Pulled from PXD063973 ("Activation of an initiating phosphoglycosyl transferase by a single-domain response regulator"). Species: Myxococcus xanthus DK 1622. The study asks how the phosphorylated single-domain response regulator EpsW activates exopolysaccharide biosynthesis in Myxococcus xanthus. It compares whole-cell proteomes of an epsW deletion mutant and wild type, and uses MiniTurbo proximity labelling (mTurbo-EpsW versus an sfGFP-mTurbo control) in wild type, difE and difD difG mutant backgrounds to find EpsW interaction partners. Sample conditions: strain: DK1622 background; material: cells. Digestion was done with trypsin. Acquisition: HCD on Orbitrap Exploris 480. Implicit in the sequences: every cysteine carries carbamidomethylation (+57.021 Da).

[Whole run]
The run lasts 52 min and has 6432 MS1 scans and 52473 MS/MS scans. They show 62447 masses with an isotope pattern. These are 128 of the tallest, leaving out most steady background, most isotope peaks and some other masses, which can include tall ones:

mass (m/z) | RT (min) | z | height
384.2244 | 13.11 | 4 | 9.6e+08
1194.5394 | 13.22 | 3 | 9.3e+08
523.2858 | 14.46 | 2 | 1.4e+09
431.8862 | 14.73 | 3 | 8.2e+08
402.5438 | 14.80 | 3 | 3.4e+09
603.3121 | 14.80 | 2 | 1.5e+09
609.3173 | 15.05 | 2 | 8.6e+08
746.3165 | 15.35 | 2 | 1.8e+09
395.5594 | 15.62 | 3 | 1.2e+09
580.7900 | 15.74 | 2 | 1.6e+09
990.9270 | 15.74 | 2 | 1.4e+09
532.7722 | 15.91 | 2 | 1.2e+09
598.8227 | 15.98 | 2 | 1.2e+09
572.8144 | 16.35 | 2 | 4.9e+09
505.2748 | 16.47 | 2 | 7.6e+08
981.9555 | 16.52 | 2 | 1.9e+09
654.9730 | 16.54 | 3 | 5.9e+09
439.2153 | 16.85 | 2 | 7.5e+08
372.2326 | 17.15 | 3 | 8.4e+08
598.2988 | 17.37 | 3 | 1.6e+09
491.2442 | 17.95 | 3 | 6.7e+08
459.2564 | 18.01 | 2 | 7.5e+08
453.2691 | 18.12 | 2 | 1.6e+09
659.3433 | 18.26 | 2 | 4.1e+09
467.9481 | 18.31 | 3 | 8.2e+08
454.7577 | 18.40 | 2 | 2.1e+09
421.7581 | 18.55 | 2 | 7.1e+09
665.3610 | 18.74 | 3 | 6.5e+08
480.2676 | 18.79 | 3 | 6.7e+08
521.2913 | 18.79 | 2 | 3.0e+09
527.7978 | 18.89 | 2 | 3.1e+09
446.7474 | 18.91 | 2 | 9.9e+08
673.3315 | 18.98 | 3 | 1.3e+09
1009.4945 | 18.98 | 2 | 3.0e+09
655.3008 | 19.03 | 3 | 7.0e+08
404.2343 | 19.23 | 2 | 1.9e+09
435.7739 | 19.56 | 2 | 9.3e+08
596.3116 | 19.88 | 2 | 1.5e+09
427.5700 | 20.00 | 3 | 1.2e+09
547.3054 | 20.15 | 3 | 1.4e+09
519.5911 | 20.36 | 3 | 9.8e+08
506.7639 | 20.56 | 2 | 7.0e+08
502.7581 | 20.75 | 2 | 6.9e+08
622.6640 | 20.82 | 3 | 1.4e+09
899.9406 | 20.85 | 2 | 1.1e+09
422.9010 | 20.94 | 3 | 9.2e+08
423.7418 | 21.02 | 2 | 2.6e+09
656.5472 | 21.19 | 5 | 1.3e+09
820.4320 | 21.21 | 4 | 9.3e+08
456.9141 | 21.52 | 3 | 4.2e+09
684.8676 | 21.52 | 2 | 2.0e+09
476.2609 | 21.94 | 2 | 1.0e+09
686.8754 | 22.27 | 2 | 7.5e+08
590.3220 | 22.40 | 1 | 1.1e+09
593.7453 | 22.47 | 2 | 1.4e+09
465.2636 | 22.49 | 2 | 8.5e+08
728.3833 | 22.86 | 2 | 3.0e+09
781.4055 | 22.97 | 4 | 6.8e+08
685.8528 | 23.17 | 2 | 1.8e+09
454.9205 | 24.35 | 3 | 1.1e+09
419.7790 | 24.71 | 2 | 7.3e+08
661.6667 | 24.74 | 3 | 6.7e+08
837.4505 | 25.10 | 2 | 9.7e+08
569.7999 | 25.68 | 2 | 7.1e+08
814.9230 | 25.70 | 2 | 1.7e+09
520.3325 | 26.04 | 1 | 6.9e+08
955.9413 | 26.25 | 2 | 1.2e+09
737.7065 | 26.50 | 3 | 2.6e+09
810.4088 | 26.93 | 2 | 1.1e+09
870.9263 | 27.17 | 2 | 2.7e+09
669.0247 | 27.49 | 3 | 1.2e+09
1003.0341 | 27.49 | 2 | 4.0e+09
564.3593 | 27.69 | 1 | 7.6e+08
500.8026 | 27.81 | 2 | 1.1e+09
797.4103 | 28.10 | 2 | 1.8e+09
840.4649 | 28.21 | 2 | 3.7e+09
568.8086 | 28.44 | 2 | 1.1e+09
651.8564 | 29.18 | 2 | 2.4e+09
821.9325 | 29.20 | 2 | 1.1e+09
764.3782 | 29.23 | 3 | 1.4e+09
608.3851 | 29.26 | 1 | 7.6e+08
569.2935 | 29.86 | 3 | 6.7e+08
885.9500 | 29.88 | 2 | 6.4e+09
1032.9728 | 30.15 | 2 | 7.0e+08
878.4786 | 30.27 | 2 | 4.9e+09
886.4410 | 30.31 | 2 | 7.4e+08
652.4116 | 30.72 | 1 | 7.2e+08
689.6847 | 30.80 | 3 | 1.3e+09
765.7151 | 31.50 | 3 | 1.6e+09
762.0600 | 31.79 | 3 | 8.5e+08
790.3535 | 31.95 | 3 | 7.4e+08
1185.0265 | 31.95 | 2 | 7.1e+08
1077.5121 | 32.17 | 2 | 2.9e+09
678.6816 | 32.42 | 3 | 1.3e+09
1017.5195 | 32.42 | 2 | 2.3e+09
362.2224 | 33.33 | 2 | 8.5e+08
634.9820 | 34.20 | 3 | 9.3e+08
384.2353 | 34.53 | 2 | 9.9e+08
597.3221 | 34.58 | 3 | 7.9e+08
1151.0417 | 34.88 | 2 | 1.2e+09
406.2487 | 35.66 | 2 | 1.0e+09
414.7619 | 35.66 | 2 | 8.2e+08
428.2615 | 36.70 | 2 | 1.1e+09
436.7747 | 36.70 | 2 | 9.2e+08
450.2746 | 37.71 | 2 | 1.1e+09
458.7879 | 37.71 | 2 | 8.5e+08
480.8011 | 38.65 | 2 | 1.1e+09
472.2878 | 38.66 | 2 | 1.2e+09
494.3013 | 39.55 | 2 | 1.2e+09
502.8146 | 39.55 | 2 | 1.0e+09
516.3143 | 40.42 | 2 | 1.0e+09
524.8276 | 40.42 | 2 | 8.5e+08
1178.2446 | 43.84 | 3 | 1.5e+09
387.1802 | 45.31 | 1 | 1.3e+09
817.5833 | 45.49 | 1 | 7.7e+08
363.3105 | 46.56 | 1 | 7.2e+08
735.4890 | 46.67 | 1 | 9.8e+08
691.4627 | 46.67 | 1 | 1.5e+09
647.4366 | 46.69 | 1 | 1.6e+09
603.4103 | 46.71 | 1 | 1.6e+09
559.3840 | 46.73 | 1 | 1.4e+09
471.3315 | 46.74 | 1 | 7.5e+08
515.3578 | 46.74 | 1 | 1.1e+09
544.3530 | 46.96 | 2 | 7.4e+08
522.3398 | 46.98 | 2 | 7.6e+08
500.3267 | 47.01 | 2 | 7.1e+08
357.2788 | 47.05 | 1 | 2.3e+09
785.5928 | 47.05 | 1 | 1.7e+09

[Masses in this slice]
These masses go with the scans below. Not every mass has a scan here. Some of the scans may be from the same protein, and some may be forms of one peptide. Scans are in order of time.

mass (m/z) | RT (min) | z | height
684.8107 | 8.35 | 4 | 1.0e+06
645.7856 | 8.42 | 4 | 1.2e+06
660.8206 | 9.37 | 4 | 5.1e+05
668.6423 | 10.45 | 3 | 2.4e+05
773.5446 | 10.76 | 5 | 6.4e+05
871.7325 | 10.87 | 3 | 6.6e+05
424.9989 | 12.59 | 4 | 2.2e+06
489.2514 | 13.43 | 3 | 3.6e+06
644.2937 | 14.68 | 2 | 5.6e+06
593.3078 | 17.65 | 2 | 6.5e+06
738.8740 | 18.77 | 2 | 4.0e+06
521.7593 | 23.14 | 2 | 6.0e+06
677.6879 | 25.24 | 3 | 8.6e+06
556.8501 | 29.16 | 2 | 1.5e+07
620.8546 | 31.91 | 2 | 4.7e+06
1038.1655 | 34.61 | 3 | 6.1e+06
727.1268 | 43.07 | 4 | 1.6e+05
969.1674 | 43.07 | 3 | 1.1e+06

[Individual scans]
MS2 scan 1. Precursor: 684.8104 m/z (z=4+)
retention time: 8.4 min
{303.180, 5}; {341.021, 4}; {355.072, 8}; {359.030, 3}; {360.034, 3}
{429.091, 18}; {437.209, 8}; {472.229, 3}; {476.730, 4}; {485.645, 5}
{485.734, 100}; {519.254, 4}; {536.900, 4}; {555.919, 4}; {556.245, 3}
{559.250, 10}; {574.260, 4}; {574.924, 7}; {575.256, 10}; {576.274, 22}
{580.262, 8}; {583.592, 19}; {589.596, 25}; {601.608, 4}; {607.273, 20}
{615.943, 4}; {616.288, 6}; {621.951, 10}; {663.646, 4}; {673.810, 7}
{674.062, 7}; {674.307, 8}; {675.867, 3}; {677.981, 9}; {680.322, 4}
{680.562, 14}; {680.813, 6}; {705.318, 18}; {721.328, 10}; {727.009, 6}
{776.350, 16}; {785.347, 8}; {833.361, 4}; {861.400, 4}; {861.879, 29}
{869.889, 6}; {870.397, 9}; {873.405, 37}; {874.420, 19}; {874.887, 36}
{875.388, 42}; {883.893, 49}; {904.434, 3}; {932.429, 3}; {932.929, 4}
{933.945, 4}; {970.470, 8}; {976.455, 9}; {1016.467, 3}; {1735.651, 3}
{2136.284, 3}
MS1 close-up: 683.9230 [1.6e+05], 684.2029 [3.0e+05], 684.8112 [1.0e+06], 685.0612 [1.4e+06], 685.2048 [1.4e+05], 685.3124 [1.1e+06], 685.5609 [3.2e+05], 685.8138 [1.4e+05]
Matched peaks:
y2+ +QR	303.18
y4+ +SE	519.25
y5+ +G	576.27
y6+ +E	705.32
y7+ +A	776.35
y8+ +P	873.41
y8++	437.21
y9+ +P	970.47
y9++	485.73
y17++	904.43
y18++ +G	932.93
y19++ +S	976.46
b5+	559.25
b7+ +PE	785.35
b15+++	536.90
b16++ +G	833.36
b16+++	555.92
b17++ +T	883.89
b17+++	589.60
b18++ +P	932.43
b18+++	621.95
b20++ +PA	1016.47
b20+++	677.98
y9-H2O++	476.73
y11-NH3++	556.25
b17-H2O++	874.89
b17-NH3++	875.39
precursor-H2O++++	680.32
precursor-NH3++++	680.56
precursor-NH3++++ M+1	680.81
Interpretation: REDASPESGGEHRAEGTPPAEGSEQR
Certainty: high

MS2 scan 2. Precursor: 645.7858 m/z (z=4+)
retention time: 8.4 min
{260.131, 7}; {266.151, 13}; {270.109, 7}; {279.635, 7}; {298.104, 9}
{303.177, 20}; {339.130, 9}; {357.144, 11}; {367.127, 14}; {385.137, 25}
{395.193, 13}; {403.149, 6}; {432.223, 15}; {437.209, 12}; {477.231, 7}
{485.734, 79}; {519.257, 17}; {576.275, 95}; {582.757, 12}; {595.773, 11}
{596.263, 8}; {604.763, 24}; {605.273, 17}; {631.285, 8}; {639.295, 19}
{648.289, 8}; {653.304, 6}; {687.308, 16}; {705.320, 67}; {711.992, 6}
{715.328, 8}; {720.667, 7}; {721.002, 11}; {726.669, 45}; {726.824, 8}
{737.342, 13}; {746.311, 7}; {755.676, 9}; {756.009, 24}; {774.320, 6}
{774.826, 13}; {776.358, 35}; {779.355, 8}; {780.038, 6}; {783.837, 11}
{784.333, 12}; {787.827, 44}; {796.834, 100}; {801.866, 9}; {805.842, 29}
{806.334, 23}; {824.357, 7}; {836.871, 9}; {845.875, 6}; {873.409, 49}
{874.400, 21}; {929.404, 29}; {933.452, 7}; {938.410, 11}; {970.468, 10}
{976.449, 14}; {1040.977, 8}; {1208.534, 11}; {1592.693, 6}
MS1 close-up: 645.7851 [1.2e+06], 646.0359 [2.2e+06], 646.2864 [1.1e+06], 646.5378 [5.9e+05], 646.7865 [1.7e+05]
Relative to scan 1, this peptide measures about 156.10 Da lighter. The peaks in common include scan 1's y5+, y6+, y7+, y8+, y8++, y9+, y9++ and y19++. Moved by the same mass, divided by the ion's charge: scan 1's b5+ to 403.15 (b4+ here), b17++ to 805.84 (b16++ here), b20++ to 938.41 (b19++ here).
Matched peaks:
y2+ +QR	303.18
y3+ +E	432.22
y4+ +S	519.26
y4++	260.13
y5+ +G	576.28
y6+ +E	705.32
y7+ +A	776.36
y8+ +P	873.41
y8++	437.21
y9+ +P	970.47
y9++	485.73
y19++	976.45
y20++ +E	1040.98
y21+++ +P	726.67
y22+++ +S	755.68
y23+++ +A	779.36
b4+	403.15
b16++	805.84
b19++ +PPA	938.41
y5-H2O++	279.64
y6-H2O+	687.31
b3-H2O+	298.10
b4-H2O+	385.14
b15-H2O++	746.31
b16-H2O++	796.83
b19-H2O++	929.40
int. PPA	266.15
int. PPAE	395.19
Interpretation: EDASPESGGEHRAEGTPPAEGSEQR
Certainty: high

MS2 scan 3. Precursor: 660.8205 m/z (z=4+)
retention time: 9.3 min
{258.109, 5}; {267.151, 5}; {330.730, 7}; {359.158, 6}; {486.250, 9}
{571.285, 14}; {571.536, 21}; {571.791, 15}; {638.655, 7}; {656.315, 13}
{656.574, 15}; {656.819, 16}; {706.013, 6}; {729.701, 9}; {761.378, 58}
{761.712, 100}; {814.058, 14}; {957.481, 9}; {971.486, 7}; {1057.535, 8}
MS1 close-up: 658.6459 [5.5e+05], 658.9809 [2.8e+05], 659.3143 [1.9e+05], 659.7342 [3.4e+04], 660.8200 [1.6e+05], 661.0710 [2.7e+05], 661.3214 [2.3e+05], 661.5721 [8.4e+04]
Matched peaks:
y9+	971.49
y9++	486.25
y18++	957.48
y18+++	638.66
y22+++	761.38
b3+ +AEG	258.11
b4+ +T	359.16
precursor-H2O++++	656.32
precursor-NH3++++	656.57
precursor-NH3++++ M+1	656.82
y22+++ M+1	761.71
Interpretation: AEGTPAAEGSEQRAEGKPSEQGVAQR
Certainty: low

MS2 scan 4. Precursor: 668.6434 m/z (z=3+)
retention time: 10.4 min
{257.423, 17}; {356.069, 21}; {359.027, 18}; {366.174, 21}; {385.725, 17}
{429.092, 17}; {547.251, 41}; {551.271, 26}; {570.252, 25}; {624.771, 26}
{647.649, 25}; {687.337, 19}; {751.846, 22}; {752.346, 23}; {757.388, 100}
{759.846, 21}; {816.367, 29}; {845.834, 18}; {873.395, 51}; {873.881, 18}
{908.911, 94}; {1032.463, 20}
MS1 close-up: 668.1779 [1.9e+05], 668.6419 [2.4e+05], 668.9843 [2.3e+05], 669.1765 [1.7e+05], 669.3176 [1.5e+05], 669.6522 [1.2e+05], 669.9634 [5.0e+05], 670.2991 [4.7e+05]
Matched peaks:
y5+	547.25
y7++ +PS	366.17
y13++	687.34
y14++ +E	751.85
y15++ +E	816.37
y16++ +N	873.40
y17++ +A	908.91
y14++ M+1	752.35
Interpretation: SVANEEARAEQSPSDGEAR isolated at M+1
Certainty: fairly high

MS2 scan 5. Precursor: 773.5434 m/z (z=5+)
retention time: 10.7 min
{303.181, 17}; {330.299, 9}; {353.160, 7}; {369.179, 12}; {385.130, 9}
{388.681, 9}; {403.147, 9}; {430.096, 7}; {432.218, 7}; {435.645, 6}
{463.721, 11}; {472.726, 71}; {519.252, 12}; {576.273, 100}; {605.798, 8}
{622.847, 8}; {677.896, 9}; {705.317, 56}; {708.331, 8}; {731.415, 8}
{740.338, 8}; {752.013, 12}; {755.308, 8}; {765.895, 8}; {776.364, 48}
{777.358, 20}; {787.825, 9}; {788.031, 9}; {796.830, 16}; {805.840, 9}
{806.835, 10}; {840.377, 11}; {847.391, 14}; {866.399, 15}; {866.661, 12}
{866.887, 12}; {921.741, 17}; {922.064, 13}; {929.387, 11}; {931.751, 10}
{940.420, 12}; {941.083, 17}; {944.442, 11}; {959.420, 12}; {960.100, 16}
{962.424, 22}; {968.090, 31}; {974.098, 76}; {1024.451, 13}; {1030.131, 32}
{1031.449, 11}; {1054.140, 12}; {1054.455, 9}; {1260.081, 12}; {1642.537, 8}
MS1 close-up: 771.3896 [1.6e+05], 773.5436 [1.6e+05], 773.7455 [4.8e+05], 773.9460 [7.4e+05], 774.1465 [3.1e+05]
Against scan 2, the neutral mass is about 1283.57 Da heavier. The peaks in common include that scan's b4+, b16++, y2+, y3+, y4+, y5+, y6+ and y7+.
Matched peaks:
y2+ +QR	303.18
y3+ +E	432.22
y4+ +S	519.25
y5+ +G	576.27
y6+ +E	705.32
y6++	353.16
y7+ +A	776.36
y7++	388.68
y8+ +A	847.39
y9+ +P	944.44
y9++	472.73
y22+++	752.01
b4+	403.15
b15++	755.31
b16++ +T	805.84
b21++	1031.45
b28+++	940.42
b29+++ +T	974.10
b31+++ +PA	1030.13
y9-H2O++	463.72
b4-H2O+	385.13
b16-H2O++	796.83
b19-H2O++	929.39
int. PAAE	369.18
Interpretation: EDASPESGGEHRAEGTPPAEGSEQRAEGTPAAEGSEQR
Certainty: fairly high

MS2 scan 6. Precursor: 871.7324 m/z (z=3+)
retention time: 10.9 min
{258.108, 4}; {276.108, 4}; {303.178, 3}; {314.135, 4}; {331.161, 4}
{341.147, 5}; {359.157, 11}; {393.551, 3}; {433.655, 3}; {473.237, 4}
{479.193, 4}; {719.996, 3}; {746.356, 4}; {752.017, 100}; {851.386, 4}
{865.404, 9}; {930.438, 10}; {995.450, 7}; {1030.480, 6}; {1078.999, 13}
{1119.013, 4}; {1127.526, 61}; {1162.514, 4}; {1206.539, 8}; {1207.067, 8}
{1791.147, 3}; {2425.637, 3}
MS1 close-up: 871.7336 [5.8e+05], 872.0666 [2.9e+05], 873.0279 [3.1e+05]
Matched peaks:
y2+ +QR	303.18
y18++	930.44
y20++ +AE	1030.48
y21++ +P	1079.00
y22++ +P	1127.53
y24++ +GT	1206.54
b3+ +AEG	258.11
b4+ +T	359.16
y22-NH3++	1119.01
b4-H2O+	341.15
a4+	331.16
precursor-H2O+++	865.40
Interpretation: AEGTPPAEGSEQRAEGTPAAEGSEQR isolated at M+1
Certainty: fairly high

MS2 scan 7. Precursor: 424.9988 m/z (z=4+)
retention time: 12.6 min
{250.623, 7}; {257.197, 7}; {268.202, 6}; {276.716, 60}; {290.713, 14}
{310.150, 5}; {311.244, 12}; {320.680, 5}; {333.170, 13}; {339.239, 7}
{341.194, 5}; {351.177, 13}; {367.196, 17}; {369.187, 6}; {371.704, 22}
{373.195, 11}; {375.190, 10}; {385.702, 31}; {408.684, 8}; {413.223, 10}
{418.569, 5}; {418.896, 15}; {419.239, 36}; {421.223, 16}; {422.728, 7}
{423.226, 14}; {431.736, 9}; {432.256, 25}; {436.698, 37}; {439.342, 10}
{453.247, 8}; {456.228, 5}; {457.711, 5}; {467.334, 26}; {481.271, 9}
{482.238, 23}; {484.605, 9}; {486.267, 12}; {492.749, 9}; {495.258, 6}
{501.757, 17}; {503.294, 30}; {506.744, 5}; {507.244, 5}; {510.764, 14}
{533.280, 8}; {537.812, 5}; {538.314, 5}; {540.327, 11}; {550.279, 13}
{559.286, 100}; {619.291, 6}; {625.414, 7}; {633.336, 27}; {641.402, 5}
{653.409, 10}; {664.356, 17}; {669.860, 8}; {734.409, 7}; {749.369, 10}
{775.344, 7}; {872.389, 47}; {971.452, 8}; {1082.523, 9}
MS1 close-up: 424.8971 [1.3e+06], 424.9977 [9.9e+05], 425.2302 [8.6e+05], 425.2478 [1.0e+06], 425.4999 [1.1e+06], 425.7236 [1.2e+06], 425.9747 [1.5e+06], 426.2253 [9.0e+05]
Matched peaks:
y6++	375.19
y7++ +R	453.25
y8++ +D	510.76
y9++ +P	559.29
y9+++	373.20
y11++ +PI	664.36
b4+	467.33
b5++ +I	290.71
b6++ +P	339.24
b12+++	484.61
y8-H2O++	501.76
y9-H2O++	550.28
a4+	439.34
int. PDR	369.19
int. PIPD	423.23
Interpretation: LKKPIPDRYPQDVK
Certainty: high
Probably co-isolated: RLVGNLHSGYR [z=3] - y4+ 482.24, b5+ 540.33, y5+ 619.29, b6+ 653.41

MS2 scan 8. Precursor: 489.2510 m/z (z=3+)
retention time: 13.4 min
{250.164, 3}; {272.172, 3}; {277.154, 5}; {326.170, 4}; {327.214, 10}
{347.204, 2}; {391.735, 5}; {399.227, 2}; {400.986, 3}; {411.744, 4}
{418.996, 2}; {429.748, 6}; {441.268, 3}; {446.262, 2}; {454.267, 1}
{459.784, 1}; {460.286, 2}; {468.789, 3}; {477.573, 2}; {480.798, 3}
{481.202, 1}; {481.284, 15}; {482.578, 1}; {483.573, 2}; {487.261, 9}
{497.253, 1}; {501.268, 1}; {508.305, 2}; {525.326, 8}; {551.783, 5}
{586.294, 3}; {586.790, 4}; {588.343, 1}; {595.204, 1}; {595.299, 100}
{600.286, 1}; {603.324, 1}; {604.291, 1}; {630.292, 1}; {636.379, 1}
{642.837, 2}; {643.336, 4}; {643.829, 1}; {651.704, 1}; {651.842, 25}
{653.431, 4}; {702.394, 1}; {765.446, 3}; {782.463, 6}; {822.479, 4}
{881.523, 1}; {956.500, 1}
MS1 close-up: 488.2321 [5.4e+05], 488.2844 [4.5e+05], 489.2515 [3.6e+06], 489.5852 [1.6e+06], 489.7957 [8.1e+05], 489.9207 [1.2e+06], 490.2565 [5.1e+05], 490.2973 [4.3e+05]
Matched peaks:
y3+ +TAR	347.20
y4+ +L	460.29
y5+ +Q	588.34
y6+ +N	702.39
y7++ +R	429.75
y8++ +D	487.26
y9++ +E	551.78
y10++ +S	595.30
y11++ +L	651.84
b2+ +YL	277.15
y10-H2O++	586.29
y10-NH3++	586.79
y11-H2O++	642.84
precursor-NH3+++	483.57
y11-H2O++ M+1	643.34
Interpretation: YLSEDRNQLTAR
Certainty: high

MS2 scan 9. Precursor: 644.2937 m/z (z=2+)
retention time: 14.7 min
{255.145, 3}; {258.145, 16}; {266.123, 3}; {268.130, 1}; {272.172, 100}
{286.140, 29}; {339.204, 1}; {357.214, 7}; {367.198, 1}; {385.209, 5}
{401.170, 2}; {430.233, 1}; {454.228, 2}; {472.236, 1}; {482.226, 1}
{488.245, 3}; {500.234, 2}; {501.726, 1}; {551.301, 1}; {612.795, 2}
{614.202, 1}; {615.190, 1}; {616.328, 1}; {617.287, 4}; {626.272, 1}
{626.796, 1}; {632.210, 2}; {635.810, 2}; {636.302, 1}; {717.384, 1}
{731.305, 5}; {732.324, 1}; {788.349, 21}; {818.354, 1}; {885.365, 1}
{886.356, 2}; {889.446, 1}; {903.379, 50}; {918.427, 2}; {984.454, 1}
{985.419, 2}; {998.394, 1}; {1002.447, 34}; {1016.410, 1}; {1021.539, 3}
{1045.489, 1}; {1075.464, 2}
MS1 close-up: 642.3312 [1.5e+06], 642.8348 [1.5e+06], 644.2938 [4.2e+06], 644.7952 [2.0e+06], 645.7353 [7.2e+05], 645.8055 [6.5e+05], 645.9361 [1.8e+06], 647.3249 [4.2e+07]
Matched peaks: none
Interpretation: unidentified

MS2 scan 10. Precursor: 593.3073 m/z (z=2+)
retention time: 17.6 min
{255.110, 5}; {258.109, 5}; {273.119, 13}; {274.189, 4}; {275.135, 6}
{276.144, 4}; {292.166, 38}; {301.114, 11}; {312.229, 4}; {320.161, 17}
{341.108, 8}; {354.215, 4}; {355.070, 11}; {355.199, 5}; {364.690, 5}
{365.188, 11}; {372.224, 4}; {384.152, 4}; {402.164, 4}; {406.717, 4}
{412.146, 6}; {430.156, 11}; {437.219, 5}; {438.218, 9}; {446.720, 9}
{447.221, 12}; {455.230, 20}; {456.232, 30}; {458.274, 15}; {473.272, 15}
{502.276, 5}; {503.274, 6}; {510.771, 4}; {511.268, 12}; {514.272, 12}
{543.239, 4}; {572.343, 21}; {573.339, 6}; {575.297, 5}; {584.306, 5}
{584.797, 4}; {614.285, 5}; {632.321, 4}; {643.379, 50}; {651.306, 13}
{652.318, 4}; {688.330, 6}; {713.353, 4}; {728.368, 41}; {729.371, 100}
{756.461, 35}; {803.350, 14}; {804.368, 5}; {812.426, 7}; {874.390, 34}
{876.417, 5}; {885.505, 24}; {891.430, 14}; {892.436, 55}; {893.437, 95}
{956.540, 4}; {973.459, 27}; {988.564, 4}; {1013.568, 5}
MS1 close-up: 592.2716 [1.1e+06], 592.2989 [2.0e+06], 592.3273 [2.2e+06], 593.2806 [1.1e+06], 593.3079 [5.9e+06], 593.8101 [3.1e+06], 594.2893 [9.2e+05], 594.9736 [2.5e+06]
Matched peaks:
y4+	458.27
y6+ +DD	688.33
y7+ +D	803.35
y8+ +A	874.39
y9+ +V	973.46
b3+ +VLV	312.23
precursor-H2O++	584.31
precursor-NH3++	584.80
Interpretation: VLVADDDPVSR
Certainty: fairly high

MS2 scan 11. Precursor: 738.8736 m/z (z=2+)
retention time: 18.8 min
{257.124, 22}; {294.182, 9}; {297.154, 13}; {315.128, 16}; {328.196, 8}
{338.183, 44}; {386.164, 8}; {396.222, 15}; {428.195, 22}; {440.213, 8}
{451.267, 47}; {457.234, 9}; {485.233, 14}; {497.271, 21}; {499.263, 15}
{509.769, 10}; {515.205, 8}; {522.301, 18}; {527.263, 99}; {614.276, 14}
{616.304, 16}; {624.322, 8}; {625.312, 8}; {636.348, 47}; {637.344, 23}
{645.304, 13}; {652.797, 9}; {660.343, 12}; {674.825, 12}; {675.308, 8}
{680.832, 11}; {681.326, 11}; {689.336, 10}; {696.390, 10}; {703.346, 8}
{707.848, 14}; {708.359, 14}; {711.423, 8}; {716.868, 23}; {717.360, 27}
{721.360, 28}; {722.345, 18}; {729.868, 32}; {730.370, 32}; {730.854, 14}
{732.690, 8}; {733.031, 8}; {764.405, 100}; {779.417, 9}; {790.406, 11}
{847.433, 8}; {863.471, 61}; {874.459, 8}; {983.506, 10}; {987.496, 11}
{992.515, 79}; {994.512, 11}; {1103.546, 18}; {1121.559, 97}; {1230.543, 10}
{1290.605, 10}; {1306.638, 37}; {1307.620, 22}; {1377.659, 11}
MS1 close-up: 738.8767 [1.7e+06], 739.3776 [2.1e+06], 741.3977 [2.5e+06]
Matched peaks:
y2+ +YR	338.18
y3+ +I	451.27
y4+ +A	522.30
y5+ +N	636.35
y6+ +Q	764.41
y7+ +V	863.47
y8+ +E	992.52
y9+ +E	1121.56
y10++ +Q	625.31
y11+ +G	1306.64
y12+ +A	1377.66
y12++	689.34
b5+	485.23
b6+ +E	614.28
y9-H2O+	1103.55
y10-H2O++	616.30
y11-NH3++	645.30
y12-NH3++	680.83
precursor-H2O++	729.87
precursor-NH3++	730.37
int. AGQ	257.12
int. GQE	315.13
int. AGQE	386.16
Interpretation: VAGQEEVQNAIYR
Certainty: high

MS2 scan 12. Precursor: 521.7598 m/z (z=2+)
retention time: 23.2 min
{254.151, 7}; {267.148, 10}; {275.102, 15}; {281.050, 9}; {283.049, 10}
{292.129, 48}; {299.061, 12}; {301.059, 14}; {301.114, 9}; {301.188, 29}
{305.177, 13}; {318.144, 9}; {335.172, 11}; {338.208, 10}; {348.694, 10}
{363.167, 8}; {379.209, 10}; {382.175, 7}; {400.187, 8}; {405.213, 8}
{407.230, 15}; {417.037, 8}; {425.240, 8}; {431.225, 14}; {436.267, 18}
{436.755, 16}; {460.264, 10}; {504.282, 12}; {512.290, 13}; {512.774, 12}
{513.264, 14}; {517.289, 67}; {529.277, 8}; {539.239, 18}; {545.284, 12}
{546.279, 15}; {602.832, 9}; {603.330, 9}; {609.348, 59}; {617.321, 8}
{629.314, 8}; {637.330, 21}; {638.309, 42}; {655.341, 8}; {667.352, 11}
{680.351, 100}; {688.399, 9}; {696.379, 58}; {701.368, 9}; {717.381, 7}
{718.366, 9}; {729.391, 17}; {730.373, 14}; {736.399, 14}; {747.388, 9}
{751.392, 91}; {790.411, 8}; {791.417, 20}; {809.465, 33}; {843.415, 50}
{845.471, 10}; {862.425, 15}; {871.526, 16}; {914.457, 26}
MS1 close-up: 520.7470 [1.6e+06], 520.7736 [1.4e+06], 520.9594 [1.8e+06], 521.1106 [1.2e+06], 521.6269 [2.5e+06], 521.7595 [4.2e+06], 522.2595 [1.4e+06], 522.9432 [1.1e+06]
Matched peaks:
y3+ +GFR	379.21
y4+ +C	539.24
y5+ +V	638.31
y6+ +L	751.39
b2+ +YQ	292.13
b3+ +L	405.21
b4+ +V	504.28
y7-NH3+	862.43
b2-NH3+	275.10
Interpretation: YQLVCGFR
Certainty: medium

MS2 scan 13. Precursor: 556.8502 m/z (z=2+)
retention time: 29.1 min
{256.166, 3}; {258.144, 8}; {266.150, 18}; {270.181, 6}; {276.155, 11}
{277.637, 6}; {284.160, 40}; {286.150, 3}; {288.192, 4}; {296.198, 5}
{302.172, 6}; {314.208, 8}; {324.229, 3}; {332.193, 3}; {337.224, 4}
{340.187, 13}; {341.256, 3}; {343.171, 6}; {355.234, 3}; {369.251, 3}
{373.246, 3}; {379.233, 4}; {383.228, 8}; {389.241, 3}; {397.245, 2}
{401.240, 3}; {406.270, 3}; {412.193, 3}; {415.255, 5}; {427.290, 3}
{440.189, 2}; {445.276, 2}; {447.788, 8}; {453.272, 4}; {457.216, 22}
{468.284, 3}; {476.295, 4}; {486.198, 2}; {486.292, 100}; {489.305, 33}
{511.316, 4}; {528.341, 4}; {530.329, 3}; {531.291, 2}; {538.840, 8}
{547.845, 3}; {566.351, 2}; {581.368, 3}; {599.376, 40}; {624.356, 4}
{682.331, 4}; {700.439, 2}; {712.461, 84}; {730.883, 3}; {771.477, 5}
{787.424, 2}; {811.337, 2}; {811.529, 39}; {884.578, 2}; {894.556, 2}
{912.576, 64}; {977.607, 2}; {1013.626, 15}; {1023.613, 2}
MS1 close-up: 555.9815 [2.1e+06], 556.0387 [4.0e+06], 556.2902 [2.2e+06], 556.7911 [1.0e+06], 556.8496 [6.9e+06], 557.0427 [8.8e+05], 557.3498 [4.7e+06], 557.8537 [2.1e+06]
Matched peaks:
y2+ +EK	276.16
y3+ +L	389.24
y4+ +P	486.29
y5+ +L	599.38
y6+ +L	712.46
y7+ +V	811.53
y7++	406.27
y8+ +T	912.58
y9+ +T	1013.63
b3+ +VTT	302.17
b4+ +V	401.24
y2-H2O+	258.14
y4-H2O+	468.28
y5-H2O+	581.37
y8-H2O++	447.79
b3-H2O+	284.16
b4-H2O+	383.23
a4+	373.25
precursor-H2O++	547.85
int. TVL-H2O	296.20
int. TVL	314.21
int. LLP	324.23
int. PLE	340.19
int. TTVL	415.26
int. TVLL	427.29
int. LPLE	453.27
Interpretation: VTTVLLPLEK
Certainty: high

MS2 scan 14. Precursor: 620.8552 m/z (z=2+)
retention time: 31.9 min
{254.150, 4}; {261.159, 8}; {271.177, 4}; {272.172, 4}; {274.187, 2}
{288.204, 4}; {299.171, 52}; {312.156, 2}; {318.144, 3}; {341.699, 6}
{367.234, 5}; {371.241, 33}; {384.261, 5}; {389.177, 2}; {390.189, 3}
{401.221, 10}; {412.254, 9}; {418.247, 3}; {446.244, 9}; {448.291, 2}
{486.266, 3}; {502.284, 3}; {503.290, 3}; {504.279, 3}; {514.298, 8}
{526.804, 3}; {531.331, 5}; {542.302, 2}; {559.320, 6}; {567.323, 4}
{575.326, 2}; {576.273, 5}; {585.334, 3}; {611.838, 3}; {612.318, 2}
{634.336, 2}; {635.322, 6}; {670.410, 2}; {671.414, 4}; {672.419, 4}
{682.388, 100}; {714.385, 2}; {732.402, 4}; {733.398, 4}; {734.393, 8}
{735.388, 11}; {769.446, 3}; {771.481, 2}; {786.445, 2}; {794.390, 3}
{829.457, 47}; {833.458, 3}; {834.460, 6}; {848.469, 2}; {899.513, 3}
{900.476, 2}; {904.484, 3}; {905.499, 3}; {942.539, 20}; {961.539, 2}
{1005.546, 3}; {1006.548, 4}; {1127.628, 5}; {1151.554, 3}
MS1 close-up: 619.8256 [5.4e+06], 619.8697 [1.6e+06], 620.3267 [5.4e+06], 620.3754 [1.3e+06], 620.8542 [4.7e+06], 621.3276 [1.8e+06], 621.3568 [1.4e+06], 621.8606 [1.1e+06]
Matched peaks:
y2+ +RP	272.17
y3+ +V	371.24
y4+ +D	486.27
y5+ +V	585.33
y6+ +P	682.39
y6++	341.70
y7+ +F	829.46
y8+ +L	942.54
y10+ +GQ	1127.63
b3+ +LGQ	299.17
b4+ +L	412.25
b5+ +F	559.32
y5-H2O+	567.32
y9-H2O++	526.80
b5-NH3+	542.30
a3+	271.18
a4+	384.26
a5+	531.33
int. LF	261.16
int. PVD	312.16
Interpretation: LGQLFPVDVRP
Certainty: high

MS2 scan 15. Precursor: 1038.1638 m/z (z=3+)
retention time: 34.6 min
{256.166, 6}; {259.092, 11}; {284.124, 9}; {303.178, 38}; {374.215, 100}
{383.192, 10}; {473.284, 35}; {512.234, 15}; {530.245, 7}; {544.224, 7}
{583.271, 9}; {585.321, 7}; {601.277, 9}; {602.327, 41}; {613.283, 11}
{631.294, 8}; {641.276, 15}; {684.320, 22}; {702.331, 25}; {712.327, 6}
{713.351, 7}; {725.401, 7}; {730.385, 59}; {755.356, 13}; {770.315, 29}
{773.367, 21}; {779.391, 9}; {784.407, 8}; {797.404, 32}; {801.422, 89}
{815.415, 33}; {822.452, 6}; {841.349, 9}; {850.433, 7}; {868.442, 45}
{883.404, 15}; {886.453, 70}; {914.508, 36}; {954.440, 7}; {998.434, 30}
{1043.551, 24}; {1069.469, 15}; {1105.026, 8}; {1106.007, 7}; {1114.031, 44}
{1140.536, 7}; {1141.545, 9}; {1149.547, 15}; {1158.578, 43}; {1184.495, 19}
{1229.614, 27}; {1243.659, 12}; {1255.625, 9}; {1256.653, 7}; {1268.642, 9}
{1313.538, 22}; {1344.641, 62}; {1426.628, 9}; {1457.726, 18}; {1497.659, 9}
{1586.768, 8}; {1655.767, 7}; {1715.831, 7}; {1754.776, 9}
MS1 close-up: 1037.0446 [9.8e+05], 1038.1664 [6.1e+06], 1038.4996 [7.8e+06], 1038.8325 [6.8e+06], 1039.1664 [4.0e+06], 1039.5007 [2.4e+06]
Matched peaks:
y2+ +QR	303.18
y3+ +A	374.22
y4+ +V	473.28
y5+ +E	602.33
y6+ +Q	730.39
y7+ +A	801.42
y8+ +L	914.51
y9+ +E	1043.55
y10+ +D	1158.58
y11+ +A	1229.61
y12+ +D	1344.64
y13+ +I	1457.73
y14+ +E	1586.77
y20++	1114.03
y21++ +A	1149.55
b3+ +ALA	256.17
b7+	702.33
b8+ +L	815.42
b9+ +A	886.45
b13+	1268.64
b16+ +EEE	1655.77
y10-NH3+	1141.55
y20-H2O++	1105.03
y21-H2O++	1140.54
b6-H2O+	583.27
b7-H2O+	684.32
b8-H2O+	797.40
b9-H2O+	868.44
int. EE	259.09
int. PEG	284.12
int. PEGV	383.19
int. PEGVE	512.23
int. PEGVEE	641.28
Interpretation: ALATEDTLAPEGVEEEIDADELAQEVAQR
Certainty: high

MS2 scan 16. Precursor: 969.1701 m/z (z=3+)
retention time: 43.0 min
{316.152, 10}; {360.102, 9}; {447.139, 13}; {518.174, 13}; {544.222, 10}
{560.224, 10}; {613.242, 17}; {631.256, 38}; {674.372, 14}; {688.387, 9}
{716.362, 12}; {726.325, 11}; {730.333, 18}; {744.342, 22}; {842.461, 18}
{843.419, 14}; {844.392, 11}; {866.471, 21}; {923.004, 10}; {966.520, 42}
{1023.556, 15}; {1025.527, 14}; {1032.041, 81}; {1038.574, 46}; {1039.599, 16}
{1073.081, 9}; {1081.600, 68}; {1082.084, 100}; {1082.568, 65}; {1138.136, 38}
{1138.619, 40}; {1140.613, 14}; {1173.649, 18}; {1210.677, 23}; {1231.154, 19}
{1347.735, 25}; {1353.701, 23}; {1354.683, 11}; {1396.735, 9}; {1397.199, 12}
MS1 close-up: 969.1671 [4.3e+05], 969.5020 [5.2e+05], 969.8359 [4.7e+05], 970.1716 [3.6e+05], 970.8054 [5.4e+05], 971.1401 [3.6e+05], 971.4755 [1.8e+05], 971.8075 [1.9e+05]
Matched peaks:
y6+	688.39
y8+ +GP	842.46
y10+ +PV	1038.57
y12+ +AT	1210.68
y13+ +H	1347.74
y13++	674.37
y17++	866.47
y18++ +L	923.00
y19++ +S	966.52
y20++ +M	1032.04
y21++ +V	1081.60
y22++ +L	1138.14
y23++ +A	1173.65
y24++ +D	1231.15
b3+ +LSD	316.15
b5+ +ED	560.22
b6+ +A	631.26
b7+ +L	744.34
b8+ +V	843.42
y21-NH3++	1073.08
b6-H2O+	613.24
b7-H2O+	726.33
int. SDED	447.14
Interpretation: LSDEDALVMSLAEAIHATPVGPEVLEAK
Certainty: high

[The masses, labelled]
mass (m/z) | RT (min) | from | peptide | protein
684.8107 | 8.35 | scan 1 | REDASPESGGEHRAEGTPPAEGSEQR | padC
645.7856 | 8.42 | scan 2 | EDASPESGGEHRAEGTPPAEGSEQR | padC
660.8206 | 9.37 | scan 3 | AEGTPAAEGSEQRAEGKPSEQGVAQR (uncertain) | padC, if the peptide is right
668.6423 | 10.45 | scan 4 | SVANEEARAEQSPSDGEAR isolated at M+1 | padC
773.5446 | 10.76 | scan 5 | EDASPESGGEHRAEGTPPAEGSEQRAEGTPAAEGSEQR | padC
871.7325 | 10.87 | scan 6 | AEGTPPAEGSEQRAEGTPAAEGSEQR isolated at M+1 | padC
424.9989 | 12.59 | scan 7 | LKKPIPDRYPQDVK | PrkA AAA domain-containing protein (Q1D548)
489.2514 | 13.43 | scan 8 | YLSEDRNQLTAR | PrkA AAA domain-containing protein (Q1D548)
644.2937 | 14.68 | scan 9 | unlabelled | -
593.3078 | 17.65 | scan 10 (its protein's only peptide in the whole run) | VLVADDDPVSR | histidine kinase (Q1CWZ2) (rests on one peptide)
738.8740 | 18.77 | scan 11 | VAGQEEVQNAIYR | PrkA AAA domain-containing protein (Q1D548)
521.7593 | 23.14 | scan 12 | YQLVCGFR (uncertain) | padC, if the peptide is right
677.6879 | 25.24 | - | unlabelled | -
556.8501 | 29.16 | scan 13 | VTTVLLPLEK | padC
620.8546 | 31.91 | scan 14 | LGQLFPVDVRP | padC
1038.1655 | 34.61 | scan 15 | ALATEDTLAPEGVEEEIDADELAQEVAQR | padC
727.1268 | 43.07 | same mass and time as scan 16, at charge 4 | LSDEDALVMSLAEAIHATPVGPEVLEAK | padC
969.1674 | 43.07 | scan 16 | LSDEDALVMSLAEAIHATPVGPEVLEAK | padC

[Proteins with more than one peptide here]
- Scans 1, 2, 4, 5, 6, 13, 14, 15 and 16: 9 peptides of ParBC domain-containing protein (padC, Q1D3H3). These scans cover residues 66-104, 228-246, 292-301, 326-336, 370-397 and 418-446 of its 489 residues. Scans 3 and 12 may belong here too.
- Scans 7, 8 and 11: 3 peptides of PrkA AAA domain-containing protein (MXAN_4046, Q1D548). These scans cover residues 85-97, 440-453 and 701-712 of its 748 residues.